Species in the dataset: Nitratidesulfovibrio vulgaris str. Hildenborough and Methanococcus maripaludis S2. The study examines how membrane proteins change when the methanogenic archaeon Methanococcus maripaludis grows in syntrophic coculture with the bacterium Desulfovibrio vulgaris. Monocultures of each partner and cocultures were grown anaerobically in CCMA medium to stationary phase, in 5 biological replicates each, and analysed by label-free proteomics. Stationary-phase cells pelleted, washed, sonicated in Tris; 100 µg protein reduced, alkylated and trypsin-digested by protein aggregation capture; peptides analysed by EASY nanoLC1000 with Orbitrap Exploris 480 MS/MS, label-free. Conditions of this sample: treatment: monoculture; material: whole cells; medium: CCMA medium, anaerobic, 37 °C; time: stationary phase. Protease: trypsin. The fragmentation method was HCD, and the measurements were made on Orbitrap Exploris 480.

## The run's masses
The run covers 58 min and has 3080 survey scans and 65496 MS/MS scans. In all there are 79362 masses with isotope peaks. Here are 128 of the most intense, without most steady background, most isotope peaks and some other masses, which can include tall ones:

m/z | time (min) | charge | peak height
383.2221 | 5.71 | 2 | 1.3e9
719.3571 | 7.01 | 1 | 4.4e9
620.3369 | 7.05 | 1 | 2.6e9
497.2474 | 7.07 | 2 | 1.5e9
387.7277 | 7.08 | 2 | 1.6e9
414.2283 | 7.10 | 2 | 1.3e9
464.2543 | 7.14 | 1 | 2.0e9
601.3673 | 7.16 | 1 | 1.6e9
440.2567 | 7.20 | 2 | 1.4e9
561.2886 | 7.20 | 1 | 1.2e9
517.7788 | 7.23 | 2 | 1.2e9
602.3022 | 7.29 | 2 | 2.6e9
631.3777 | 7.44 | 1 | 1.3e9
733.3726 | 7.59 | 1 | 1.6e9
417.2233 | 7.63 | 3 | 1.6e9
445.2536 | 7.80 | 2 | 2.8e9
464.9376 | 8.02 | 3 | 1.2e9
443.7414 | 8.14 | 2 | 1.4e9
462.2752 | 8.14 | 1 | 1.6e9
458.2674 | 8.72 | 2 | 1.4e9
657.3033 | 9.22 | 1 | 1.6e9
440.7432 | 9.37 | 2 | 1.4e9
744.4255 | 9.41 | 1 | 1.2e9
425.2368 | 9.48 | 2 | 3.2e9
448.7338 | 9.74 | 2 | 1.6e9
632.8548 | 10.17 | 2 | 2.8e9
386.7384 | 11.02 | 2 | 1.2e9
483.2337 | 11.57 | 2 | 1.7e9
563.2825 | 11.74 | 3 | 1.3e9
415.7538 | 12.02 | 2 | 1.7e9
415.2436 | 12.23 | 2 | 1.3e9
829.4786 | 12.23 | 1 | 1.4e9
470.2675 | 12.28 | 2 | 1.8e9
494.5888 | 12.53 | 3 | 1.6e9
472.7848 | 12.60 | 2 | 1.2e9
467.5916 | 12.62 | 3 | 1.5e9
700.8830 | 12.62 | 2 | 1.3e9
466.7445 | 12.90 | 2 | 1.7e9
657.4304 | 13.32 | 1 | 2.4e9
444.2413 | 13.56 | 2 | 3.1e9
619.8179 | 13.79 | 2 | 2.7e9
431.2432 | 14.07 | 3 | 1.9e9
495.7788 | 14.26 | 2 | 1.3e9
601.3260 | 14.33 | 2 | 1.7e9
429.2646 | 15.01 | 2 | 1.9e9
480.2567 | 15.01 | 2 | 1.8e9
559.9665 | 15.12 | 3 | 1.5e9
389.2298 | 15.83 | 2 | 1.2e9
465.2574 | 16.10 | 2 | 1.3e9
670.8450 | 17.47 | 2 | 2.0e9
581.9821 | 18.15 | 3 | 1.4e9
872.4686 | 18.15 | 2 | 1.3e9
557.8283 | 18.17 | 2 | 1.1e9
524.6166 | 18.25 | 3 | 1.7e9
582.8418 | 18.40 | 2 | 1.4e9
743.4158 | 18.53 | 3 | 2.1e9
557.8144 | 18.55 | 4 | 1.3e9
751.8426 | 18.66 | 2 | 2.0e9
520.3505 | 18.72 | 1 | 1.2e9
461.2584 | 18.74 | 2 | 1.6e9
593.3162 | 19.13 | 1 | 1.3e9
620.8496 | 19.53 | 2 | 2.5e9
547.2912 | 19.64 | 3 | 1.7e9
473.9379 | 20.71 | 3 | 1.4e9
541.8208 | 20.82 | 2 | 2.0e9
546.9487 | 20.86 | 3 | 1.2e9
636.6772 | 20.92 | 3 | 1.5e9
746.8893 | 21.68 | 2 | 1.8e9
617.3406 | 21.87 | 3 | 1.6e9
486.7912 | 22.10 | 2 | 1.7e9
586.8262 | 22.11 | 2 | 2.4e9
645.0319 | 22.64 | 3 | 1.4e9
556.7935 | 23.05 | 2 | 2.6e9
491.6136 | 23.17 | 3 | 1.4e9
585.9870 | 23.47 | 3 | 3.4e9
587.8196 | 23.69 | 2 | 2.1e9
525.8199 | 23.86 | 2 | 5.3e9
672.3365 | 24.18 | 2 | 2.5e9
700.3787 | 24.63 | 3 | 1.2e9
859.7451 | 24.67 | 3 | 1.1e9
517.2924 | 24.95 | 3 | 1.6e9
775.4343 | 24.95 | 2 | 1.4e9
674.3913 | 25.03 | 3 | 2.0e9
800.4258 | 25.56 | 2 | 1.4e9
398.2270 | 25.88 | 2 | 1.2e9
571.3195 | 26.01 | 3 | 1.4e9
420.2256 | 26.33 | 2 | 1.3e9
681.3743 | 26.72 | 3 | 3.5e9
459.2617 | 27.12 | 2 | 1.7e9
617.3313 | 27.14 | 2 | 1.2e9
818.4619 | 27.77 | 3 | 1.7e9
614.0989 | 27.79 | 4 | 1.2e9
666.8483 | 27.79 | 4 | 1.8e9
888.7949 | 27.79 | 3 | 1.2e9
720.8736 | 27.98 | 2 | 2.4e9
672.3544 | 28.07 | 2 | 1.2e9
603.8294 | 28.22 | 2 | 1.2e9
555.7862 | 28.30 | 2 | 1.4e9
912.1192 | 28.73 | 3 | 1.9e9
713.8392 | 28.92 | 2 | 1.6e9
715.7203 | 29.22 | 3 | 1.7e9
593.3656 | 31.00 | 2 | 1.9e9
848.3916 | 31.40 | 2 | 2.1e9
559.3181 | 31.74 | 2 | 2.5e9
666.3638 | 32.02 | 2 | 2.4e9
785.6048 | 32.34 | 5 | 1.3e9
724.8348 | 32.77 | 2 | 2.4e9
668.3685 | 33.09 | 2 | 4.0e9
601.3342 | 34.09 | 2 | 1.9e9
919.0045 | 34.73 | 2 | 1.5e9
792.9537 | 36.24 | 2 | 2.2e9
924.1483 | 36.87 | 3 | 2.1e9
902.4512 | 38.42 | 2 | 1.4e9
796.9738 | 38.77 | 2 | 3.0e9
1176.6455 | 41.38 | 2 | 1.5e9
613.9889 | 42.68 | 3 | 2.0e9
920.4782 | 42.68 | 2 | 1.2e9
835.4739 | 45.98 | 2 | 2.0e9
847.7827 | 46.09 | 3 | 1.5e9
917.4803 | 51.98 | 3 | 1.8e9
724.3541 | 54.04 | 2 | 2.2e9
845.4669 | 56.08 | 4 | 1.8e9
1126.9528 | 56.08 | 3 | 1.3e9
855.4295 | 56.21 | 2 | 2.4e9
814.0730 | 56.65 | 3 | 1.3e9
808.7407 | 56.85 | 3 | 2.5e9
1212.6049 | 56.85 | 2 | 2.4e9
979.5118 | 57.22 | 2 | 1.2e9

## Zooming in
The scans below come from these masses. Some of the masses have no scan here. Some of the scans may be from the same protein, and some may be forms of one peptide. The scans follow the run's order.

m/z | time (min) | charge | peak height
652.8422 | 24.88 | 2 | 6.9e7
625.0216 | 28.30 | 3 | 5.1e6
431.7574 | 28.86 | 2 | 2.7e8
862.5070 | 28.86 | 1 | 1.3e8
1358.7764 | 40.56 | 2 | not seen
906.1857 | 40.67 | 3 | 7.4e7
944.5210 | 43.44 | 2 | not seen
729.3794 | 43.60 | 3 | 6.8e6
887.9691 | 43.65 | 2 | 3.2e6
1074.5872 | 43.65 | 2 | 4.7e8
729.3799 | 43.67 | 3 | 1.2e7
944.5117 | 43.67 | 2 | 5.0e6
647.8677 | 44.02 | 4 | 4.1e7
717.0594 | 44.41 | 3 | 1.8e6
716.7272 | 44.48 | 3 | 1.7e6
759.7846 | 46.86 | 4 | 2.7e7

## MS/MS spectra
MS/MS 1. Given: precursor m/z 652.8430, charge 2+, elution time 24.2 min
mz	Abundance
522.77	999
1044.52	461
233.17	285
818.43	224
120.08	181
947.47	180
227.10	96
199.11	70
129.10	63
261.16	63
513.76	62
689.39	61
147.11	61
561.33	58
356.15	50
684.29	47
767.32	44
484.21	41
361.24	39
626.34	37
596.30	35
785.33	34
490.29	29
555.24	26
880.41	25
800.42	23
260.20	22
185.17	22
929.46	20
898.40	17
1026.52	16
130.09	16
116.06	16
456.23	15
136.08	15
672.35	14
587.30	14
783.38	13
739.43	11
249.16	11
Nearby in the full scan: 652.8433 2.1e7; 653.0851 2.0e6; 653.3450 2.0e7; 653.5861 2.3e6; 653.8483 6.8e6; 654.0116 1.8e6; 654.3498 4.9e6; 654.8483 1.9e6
Possible identities: {"LFPEEQAETLK": "50%", "LFPEEQAETIK": "50%"}
Leucine and isoleucine cannot be told apart here.
Protein: Methyl-coenzyme M reductase subunit alpha (mcrA, Q6LWZ5)
Fragment ions (first sequence): 120.08 imm(F) | 129.10 y1-H2O | 130.09 y1-NH3 | 147.11 y1 | 199.11 int(PE-CO) | 227.10 int(PE) | 233.17 a2 | 260.20 y2 | 261.16 b2 | 356.15 int(PEE) | 361.24 y3 | 484.21 int(PEEQ) | 490.29 y4 | 513.76 y9-H2O++ | 522.77 y9++ | 555.24 int(PEEQA) | 561.33 y5 | 596.30 y10++ | 684.29 int(PEEQAE) | 689.39 y6 | 800.42 y7-H2O | 818.43 y7 | 929.46 y8-H2O | 947.47 y8 | 1026.52 y9-H2O | 1044.52 y9

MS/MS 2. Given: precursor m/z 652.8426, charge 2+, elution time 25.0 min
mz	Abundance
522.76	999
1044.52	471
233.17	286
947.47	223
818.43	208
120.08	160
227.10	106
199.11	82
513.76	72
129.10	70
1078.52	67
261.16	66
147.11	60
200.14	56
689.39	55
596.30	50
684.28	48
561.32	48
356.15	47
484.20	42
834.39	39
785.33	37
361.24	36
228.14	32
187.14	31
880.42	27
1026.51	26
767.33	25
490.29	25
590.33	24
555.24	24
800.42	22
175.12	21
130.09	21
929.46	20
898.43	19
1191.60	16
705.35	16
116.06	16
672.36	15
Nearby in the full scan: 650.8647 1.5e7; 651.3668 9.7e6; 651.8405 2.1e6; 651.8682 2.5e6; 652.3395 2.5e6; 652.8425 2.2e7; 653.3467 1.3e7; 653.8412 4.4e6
Possible identities: {"LFPEEQAETLK": "50%", "LFPEEQAETIK": "50%"}
Leucine and isoleucine cannot be told apart here.
Protein: Methyl-coenzyme M reductase subunit alpha (mcrA, Q6LWZ5)
Fragment ions (first sequence): 120.08 imm(F) | 129.10 y1-H2O | 130.09 y1-NH3 | 147.11 y1 | 199.11 int(PE-CO) | 227.10 int(PE) | 233.17 a2 | 261.16 b2 | 356.15 int(PEE) | 361.24 y3 | 484.20 int(PEEQ) | 490.29 y4 | 513.76 y9-H2O++ | 522.76 y9++ | 555.24 int(PEEQA) | 561.32 y5 | 596.30 y10++ | 672.36 y6-NH3 | 684.28 int(PEEQAE) | 689.39 y6 | 800.42 y7-H2O | 818.43 y7 | 929.46 y8-H2O | 947.47 y8 | 1026.51 y9-H2O | 1044.52 y9 | 1191.60 y10

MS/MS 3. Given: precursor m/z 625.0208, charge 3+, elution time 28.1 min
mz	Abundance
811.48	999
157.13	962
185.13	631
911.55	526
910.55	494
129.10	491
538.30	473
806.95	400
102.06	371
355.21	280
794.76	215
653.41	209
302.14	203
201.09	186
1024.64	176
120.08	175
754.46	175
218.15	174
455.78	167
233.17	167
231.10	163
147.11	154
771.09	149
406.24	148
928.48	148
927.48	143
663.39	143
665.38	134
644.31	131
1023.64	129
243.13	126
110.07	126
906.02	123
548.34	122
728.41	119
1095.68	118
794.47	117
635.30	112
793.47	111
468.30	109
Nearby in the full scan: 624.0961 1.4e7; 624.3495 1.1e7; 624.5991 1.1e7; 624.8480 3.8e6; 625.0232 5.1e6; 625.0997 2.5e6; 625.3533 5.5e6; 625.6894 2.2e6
Possible identities: {"LFPEEQAETLKAAIGKK": "30%", "LFPEEQAETIKAAIGKK": "30%"}
Leucine and isoleucine cannot be told apart here.
Protein: Methyl-coenzyme M reductase subunit alpha (mcrA, Q6LWZ5), if the peptide is right
Fragment ions (first sequence): 102.06 imm(E) | 120.08 imm(F) | 129.10 y1-H2O | 147.11 y1 | 233.17 a2 | 538.30 y15+++ | 806.95 y15++
Probably co-isolated: LAEDQKLELETEALVGTGKIHAK [z=4] - 185.13 b2 | 218.15 y2 | 355.21 y3 | 468.30 y4 | 653.41 y6 | 754.46 y7 | 811.48 y8 | 910.55 y9 | 927.48 b8 | 1023.64 y10

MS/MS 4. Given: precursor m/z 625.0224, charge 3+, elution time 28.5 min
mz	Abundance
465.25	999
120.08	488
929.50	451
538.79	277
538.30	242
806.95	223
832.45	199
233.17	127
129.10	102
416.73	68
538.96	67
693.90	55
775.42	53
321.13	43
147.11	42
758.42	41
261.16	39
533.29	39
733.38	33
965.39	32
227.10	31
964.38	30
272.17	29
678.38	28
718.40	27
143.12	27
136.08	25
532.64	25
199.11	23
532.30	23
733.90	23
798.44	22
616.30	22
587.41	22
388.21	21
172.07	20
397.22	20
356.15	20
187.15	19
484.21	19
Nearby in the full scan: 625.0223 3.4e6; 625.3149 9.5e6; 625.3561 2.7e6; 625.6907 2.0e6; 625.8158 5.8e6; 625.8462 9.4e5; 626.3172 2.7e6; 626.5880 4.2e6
Possible identities: {"LFPEEQAETLKAAIGKK": "45%", "LFPEEQAETIKAAIGKK": "45%"}
Leucine and isoleucine cannot be told apart here.
Protein: Methyl-coenzyme M reductase subunit alpha (mcrA, Q6LWZ5)
Fragment ions (first sequence): 120.08 imm(F) | 129.10 y1-H2O | 147.11 y1 | 233.17 a2 | 261.16 b2 | 356.15 int(PEE) | 484.21 int(PEEQ) | 538.30 y15+++ | 616.30 b5 | 693.90 y13++ | 758.42 y14++ | 798.44 y15-NH3++ | 806.95 y15++

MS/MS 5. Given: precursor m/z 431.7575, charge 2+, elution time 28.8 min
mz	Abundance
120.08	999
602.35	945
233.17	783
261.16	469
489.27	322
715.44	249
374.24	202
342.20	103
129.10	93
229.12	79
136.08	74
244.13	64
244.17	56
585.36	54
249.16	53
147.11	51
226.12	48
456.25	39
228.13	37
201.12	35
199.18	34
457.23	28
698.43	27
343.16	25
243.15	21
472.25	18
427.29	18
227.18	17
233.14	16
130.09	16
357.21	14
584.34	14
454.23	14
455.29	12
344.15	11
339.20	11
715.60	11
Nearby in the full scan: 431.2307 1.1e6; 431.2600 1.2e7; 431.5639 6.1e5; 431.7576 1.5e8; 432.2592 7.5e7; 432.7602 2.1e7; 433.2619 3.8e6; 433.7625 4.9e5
Possible identities: {"FLIDINK": "99%"}
Protein: Methyl-coenzyme M reductase subunit alpha (mcrA, Q6LWZ5)
Fragment ions: 120.08 imm(F) | 129.10 y1-H2O | 130.09 y1-NH3 | 147.11 y1 | 199.18 int(LI-CO) | 201.12 int(ID-CO) | 227.18 int(LI) | 228.13 int(IN) | 229.12 int(ID) | 233.17 a2 | 243.15 b2-H2O | 244.13 y2-NH3 | 261.16 b2 | 342.20 int(LID) | 343.16 int(DIN) | 357.21 y3-NH3 | 374.24 b3 | 455.29 int(LIDI) | 472.25 y4-NH3 | 489.27 b4 | 584.34 b5-H2O | 602.35 b5 | 715.44 y6

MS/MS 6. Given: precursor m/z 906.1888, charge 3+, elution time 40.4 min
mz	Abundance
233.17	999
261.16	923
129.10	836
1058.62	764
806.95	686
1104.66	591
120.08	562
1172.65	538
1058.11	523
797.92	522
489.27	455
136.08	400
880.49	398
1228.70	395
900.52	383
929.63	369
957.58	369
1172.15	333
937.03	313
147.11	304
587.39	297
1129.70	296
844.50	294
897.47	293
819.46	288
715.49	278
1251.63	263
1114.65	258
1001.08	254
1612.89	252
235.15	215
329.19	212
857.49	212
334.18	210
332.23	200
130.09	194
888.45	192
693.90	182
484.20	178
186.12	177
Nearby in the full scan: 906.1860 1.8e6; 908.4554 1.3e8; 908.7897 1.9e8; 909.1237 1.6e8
Possible identities: {"FLIDINKLFPEEQAETLKAAIGKK": "50%", "FLIDINKLFPEEQAETIKAAIGKK": "50%"}
Leucine and isoleucine cannot be told apart here.
Protein: Methyl-coenzyme M reductase subunit alpha (mcrA, Q6LWZ5)
Fragment ions (first sequence): 120.08 imm(F) | 129.10 y1-H2O | 130.09 y1-NH3 | 147.11 y1 | 186.12 int(GK) | 233.17 a2 | 261.16 b2 | 332.23 y3 | 484.20 int(PEEQ) | 489.27 b4 | 587.39 y6 | 693.90 y13++ | 715.49 y7 | 806.95 y15++ | 819.46 y22+++ | 844.50 b7 | 880.49 y16++ | 929.63 y9 | 937.03 y17++ | 957.58 b8 | 1001.08 y18++ | 1058.11 y19++ | 1104.66 b9 | 1114.65 y20++ | 1129.70 y11 | 1172.15 y21++ | 1172.65 y21++ M+1 | 1228.70 y22++ | 1612.89 y15

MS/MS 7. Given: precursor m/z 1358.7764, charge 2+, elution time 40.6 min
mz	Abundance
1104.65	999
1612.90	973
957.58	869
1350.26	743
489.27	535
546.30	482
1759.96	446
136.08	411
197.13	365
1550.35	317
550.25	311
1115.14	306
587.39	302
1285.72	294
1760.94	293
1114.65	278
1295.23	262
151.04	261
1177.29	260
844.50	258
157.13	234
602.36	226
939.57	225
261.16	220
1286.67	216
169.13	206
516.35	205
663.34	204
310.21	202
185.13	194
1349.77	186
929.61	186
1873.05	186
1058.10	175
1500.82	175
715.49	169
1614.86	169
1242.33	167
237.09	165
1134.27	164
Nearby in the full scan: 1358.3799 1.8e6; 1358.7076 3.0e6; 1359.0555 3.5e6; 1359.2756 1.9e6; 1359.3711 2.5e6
Possible identities: {"FLIDINKLFPEEQAETLKAAIGKK": "45%", "FLIDINKLFPEEQAETIKAAIGKK": "45%"}
Leucine and isoleucine cannot be told apart here.
Protein: Methyl-coenzyme M reductase subunit alpha (mcrA, Q6LWZ5)
Fragment ions (first sequence): 157.13 int(AI-CO) | 185.13 int(AI) | 261.16 b2 | 489.27 b4 | 516.35 y5 | 587.39 y6 | 602.36 b5 | 715.49 y7 | 844.50 b7 | 939.57 b8-H2O | 957.58 b8 | 1058.10 y19++ | 1104.65 b9 | 1114.65 y20++ | 1285.72 b23++ | 1349.77 prec-H2O++ | 1350.26 prec-NH3++ | 1612.90 y15 | 1759.96 y16 | 1873.05 y17

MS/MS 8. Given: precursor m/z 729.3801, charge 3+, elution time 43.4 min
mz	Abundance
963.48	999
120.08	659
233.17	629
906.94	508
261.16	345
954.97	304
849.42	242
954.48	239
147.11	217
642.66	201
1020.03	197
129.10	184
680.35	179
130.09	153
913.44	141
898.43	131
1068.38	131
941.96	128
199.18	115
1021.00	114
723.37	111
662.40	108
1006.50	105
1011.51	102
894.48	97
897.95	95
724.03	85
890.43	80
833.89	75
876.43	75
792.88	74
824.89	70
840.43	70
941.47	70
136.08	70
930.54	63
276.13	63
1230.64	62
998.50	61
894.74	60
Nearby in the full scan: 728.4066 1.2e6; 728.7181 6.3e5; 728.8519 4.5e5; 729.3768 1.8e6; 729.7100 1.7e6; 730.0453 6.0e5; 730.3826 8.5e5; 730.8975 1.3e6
Possible identities: {"FLIDINKLFPEEQAETLK with a potassium ion in place of a proton (+37.956 Da) (unlocalised)": "20%", "FLIDINKLFPEEQAETIK and a potassium ion in place of a proton (+37.956 Da), position not fixed by the fragments": "20%"}
Leucine and isoleucine cannot be told apart here.
Protein: Methyl-coenzyme M reductase subunit alpha (mcrA, Q6LWZ5), if the peptide is right
Fragment ions (first sequence): 120.08 imm(F) | 129.10 y1-H2O | 130.09 y1-NH3 | 147.11 y1 | 233.17 a2 | 261.16 b2 | 642.66 y16+++ | 680.35 y17+++ | 723.37 prec-H2O+++ | 792.88 y13++ | 849.42 y14++ | 898.43 y15-NH3++ | 906.94 y15++ | 913.44 b15++ | 954.48 y16-H2O++ | 963.48 y16++ | 1011.51 b17-H2O++ | 1020.03 y17++

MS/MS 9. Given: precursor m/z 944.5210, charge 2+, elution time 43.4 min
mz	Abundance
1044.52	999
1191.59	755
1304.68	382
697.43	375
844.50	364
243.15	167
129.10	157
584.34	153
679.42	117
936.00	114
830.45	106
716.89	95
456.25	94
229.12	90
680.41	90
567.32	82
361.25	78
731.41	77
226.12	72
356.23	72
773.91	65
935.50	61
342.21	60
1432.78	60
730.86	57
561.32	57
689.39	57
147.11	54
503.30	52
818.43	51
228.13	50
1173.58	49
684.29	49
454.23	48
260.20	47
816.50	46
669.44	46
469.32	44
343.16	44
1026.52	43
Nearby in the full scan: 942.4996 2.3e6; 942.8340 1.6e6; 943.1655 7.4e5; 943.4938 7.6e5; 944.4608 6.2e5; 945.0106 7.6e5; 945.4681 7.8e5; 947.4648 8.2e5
Possible identities: {"IDINKLFPEEQAETLK": "45%", "IDINKLFPEEQAETIK": "45%"}
Leucine and isoleucine cannot be told apart here.
Protein: Methyl-coenzyme M reductase subunit alpha (mcrA, Q6LWZ5)
Fragment ions (first sequence): 129.10 y1-H2O | 147.11 y1 | 228.13 int(IN) | 229.12 b2 | 243.15 int(NK) | 260.20 y2 | 342.21 b3 | 343.16 int(DIN) | 356.23 int(INK) | 361.25 y3 | 456.25 b4 | 469.32 int(INKL) | 503.30 int(NKLF) | 561.32 y5 | 567.32 b5-NH3 | 584.34 b5 | 679.42 b6-H2O | 684.29 int(PEEQAE) | 689.39 y6 | 697.43 b6 | 716.89 y12++ | 773.91 y13++ | 816.50 a7 | 818.43 y7 | 830.45 y14++ | 844.50 b7 | 935.50 prec-H2O++ | 936.00 prec-NH3++ | 1026.52 y9-H2O | 1044.52 y9 | 1173.58 y10-H2O | 1191.59 y10 | 1304.68 y11 | 1432.78 y12

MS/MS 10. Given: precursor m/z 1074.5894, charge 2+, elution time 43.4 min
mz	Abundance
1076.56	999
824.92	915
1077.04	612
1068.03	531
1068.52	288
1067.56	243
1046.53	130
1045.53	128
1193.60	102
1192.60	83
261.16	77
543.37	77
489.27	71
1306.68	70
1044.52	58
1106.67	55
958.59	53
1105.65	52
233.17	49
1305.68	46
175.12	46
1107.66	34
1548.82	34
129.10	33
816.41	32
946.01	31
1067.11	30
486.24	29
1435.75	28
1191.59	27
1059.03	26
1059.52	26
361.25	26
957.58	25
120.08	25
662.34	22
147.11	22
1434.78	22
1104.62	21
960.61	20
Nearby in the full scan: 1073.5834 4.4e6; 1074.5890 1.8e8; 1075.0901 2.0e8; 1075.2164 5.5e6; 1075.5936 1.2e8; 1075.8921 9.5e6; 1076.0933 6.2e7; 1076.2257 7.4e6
Possible identities: {"FLIDINKLFPEEQAETLK": "45%", "FLIDINKLFPEEQAETIK": "45%"}
Leucine and isoleucine cannot be told apart here.
Protein: Methyl-coenzyme M reductase subunit alpha (mcrA, Q6LWZ5)
Fragment ions (first sequence): 120.08 imm(F) | 129.10 y1-H2O | 147.11 y1 | 233.17 a2 | 261.16 b2 | 361.25 y3 | 489.27 b4 | 957.58 b8 | 1044.52 y9 | 1191.59 y10

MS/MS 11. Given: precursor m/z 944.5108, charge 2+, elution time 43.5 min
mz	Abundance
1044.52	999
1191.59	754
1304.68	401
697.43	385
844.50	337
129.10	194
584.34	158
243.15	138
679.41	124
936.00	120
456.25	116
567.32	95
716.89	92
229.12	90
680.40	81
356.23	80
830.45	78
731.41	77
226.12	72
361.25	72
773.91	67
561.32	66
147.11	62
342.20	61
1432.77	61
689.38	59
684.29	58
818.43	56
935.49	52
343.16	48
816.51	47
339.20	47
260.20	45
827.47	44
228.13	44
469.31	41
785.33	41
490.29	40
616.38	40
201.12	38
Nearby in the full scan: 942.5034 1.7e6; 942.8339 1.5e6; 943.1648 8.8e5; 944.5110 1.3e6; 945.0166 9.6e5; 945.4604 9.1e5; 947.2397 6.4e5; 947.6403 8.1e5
Possible identities: {"IDINKLFPEEQAETLK": "50%", "IDINKLFPEEQAETIK": "50%"}
Leucine and isoleucine cannot be told apart here.
Protein: Methyl-coenzyme M reductase subunit alpha (mcrA, Q6LWZ5)
Fragment ions (first sequence): 129.10 y1-H2O | 147.11 y1 | 201.12 a2 | 228.13 int(IN) | 229.12 b2 | 243.15 int(NK) | 260.20 y2 | 342.20 b3 | 343.16 int(DIN) | 356.23 int(INK) | 361.25 y3 | 456.25 b4 | 469.31 int(INKL) | 490.29 y4 | 561.32 y5 | 567.32 b5-NH3 | 584.34 b5 | 679.41 b6-H2O | 680.40 b6-NH3 | 684.29 int(PEEQAE) | 689.38 y6 | 697.43 b6 | 716.89 y12++ | 773.91 y13++ | 818.43 y7 | 827.47 b7-NH3 | 830.45 y14++ | 844.50 b7 | 936.00 prec-NH3++ | 1044.52 y9 | 1191.59 y10 | 1304.68 y11 | 1432.77 y12

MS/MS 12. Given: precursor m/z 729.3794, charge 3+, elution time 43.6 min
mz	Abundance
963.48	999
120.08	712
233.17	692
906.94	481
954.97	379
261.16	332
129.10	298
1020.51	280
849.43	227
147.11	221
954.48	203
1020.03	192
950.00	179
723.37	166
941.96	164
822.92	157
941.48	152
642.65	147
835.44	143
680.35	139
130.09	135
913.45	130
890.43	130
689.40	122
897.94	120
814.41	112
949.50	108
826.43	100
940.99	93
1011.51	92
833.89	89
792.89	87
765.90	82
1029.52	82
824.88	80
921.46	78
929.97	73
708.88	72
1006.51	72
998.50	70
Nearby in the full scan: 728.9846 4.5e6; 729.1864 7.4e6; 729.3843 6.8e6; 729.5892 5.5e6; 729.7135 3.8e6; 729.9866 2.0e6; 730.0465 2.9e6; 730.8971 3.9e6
Possible identities: {"FLIDINKLFPEEQAETLK + a potassium ion in place of a proton (+37.956 Da) (site open)": "20%", "FLIDINKLFPEEQAETIK with a potassium ion in place of a proton (+37.956 Da) (unlocalised)": "20%"}
Leucine and isoleucine cannot be told apart here.
Protein: Methyl-coenzyme M reductase subunit alpha (mcrA, Q6LWZ5), if the peptide is right
Fragment ions (first sequence): 120.08 imm(F) | 129.10 y1-H2O | 130.09 y1-NH3 | 147.11 y1 | 233.17 a2 | 261.16 b2 | 680.35 y17+++ | 723.37 prec-H2O+++ | 792.89 y13++ | 849.43 y14++ | 897.94 y15-H2O++ | 906.94 y15++ | 913.45 b15++ | 954.48 y16-H2O++ | 954.97 b16-H2O++ | 963.48 y16++ | 1011.51 b17-H2O++ | 1020.03 y17++ | 1020.51 b17++

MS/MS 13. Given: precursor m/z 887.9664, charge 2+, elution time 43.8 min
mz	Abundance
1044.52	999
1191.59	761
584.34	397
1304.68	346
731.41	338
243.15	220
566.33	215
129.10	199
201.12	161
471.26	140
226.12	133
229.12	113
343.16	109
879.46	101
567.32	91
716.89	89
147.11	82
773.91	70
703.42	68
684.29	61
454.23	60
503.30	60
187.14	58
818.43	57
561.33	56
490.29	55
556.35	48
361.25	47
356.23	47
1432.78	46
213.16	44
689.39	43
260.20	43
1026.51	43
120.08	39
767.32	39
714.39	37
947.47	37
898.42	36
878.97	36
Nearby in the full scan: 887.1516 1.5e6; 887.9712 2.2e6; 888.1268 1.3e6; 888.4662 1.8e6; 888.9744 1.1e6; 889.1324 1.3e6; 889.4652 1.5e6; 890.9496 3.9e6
Possible identities: {"DINKLFPEEQAETLK": "50%", "DINKLFPEEQAETIK": "50%"}
Leucine and isoleucine cannot be told apart here.
Protein: Methyl-coenzyme M reductase subunit alpha (mcrA, Q6LWZ5)
Fragment ions (first sequence): 120.08 imm(F) | 129.10 y1-H2O | 147.11 y1 | 201.12 a2 | 229.12 b2 | 243.15 int(NK) | 260.20 y2 | 356.23 int(INK) | 361.25 y3 | 454.23 b4-NH3 | 471.26 b4 | 490.29 y4 | 503.30 int(NKLF) | 556.35 a5 | 561.33 y5 | 566.33 b5-H2O | 567.32 b5-NH3 | 584.34 b5 | 684.29 int(PEEQAE) | 689.39 y6 | 703.42 a6 | 716.89 y12++ | 731.41 b6 | 773.91 y13++ | 818.43 y7 | 879.46 prec-NH3++ | 947.47 y8 | 1026.51 y9-H2O | 1044.52 y9 | 1191.59 y10 | 1304.68 y11 | 1432.78 y12

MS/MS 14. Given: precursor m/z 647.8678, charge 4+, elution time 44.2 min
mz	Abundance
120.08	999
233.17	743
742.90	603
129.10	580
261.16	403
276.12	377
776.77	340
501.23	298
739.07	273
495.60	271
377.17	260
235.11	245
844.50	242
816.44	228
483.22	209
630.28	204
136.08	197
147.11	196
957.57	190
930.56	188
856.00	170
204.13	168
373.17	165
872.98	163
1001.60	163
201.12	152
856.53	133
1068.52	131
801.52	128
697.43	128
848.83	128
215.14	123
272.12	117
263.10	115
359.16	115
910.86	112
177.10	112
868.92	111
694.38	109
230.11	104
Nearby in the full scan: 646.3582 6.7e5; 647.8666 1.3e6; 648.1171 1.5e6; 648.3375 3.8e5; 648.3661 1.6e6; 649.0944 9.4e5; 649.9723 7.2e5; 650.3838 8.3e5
Possible identities: {"FLIDINKLFPEEQAETLKAAIGK": "50%", "FLIDINKLFPEEQAETIKAAIGK": "50%"}
Leucine and isoleucine cannot be told apart here.
Protein: Methyl-coenzyme M reductase subunit alpha (mcrA, Q6LWZ5)
Fragment ions (first sequence): 120.08 imm(F) | 129.10 y1-H2O | 147.11 y1 | 204.13 y2 | 215.14 int(TL) | 233.17 a2 | 261.16 b2 | 495.60 y14+++ | 694.38 y13++ | 739.07 y20+++ | 742.90 y14++ | 776.77 y21+++ | 801.52 y8 | 816.44 y15++ | 844.50 b7 | 872.98 y16++ | 930.56 y9 | 957.57 b8 | 1001.60 y10

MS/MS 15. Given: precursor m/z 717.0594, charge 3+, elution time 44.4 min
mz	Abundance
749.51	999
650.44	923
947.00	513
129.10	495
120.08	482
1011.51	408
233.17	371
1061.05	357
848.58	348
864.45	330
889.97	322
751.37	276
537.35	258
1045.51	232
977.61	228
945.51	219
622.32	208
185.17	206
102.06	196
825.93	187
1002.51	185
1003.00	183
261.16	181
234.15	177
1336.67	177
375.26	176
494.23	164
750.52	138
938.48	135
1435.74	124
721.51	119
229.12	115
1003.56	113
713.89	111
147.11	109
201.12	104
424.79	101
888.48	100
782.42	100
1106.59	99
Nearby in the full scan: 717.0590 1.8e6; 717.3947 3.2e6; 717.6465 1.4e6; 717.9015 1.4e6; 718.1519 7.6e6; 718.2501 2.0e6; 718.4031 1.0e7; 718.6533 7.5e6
Possible identities: {"FLIDINKLFPEEQ(+0.98)AETLK": "20%", "FLIDINKLFPEEQ(+0.98)AETIK": "20%", "FLIDINKLFPEEQAETLK via the M+1 peak": "5%"}
Protein: Methyl-coenzyme M reductase subunit alpha (mcrA, Q6LWZ5), if the peptide is right
Fragment ions (first sequence): 102.06 imm(E) | 120.08 imm(F) | 129.10 y1-H2O | 147.11 y1 | 233.17 a2 | 261.16 b2 | 1045.51 y9

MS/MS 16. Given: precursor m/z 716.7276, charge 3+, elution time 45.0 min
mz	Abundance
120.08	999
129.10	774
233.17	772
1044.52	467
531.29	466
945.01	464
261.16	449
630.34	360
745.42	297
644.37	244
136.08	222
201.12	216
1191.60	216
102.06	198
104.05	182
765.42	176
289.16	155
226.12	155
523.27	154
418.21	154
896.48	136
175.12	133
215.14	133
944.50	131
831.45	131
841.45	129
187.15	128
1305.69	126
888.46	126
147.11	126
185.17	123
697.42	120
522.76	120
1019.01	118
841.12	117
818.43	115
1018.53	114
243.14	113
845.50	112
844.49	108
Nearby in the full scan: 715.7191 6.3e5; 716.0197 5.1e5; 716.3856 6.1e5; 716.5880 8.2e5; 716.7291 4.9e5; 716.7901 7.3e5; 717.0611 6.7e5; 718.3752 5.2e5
Possible identities: {"FLIDINKLFPEEQAETLK": "45%", "FLIDINKLFPEEQAETIK": "45%"}
Leucine and isoleucine cannot be told apart here.
Protein: Methyl-coenzyme M reductase subunit alpha (mcrA, Q6LWZ5)
Fragment ions (first sequence): 102.06 imm(E) | 120.08 imm(F) | 129.10 y1-H2O | 147.11 y1 | 233.17 a2 | 261.16 b2 | 522.76 y9++ | 523.27 y9++ M+1 | 818.43 y7 | 844.49 b7 | 845.50 b7 M+1 | 944.50 y16++ | 1044.52 y9 | 1191.60 y10

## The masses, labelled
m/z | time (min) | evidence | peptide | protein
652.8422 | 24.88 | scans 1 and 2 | LFPEEQAETLK (I or L uncertain) | mcrA
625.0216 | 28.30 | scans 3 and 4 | LFPEEQAETLKAAIGKK (I or L uncertain) | mcrA
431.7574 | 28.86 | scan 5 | FLIDINK | mcrA
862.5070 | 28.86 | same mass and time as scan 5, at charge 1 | FLIDINK | mcrA
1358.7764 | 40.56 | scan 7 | FLIDINKLFPEEQAETLKAAIGKK (I or L uncertain) | mcrA
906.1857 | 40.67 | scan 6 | FLIDINKLFPEEQAETLKAAIGKK (I or L uncertain) | mcrA
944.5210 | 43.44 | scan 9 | IDINKLFPEEQAETLK (I or L uncertain) | mcrA
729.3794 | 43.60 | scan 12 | FLIDINKLFPEEQAETLK plus a potassium ion in place of a proton (+37.956 Da), site not determined (only a guess) | mcrA, if the peptide is right
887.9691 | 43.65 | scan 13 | DINKLFPEEQAETLK (I or L uncertain) | mcrA
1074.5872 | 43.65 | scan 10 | FLIDINKLFPEEQAETLK (I or L uncertain) | mcrA
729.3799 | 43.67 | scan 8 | FLIDINKLFPEEQAETLK with a potassium ion in place of a proton (+37.956 Da); the site is not settled (only a guess) | mcrA, if the peptide is right
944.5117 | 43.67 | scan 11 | IDINKLFPEEQAETLK (I or L uncertain) | mcrA
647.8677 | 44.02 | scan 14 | FLIDINKLFPEEQAETLKAAIGK (I or L uncertain) | mcrA
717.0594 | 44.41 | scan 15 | FLIDINKLFPEEQ(+0.98)AETLK (only a guess) | mcrA, if the peptide is right
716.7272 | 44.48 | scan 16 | FLIDINKLFPEEQAETLK (I or L uncertain) | mcrA
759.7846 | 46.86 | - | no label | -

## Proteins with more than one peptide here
- Scans 1, 2, 4, 5, 6, 7, 9, 10, 11, 13, 14 and 16: 8 peptides of Methyl-coenzyme M reductase subunit alpha (mcrA, Q6LWZ5). These scans cover residues 184-207 of its 553 residues. Scans 3, 8, 12 and 15 may belong here too.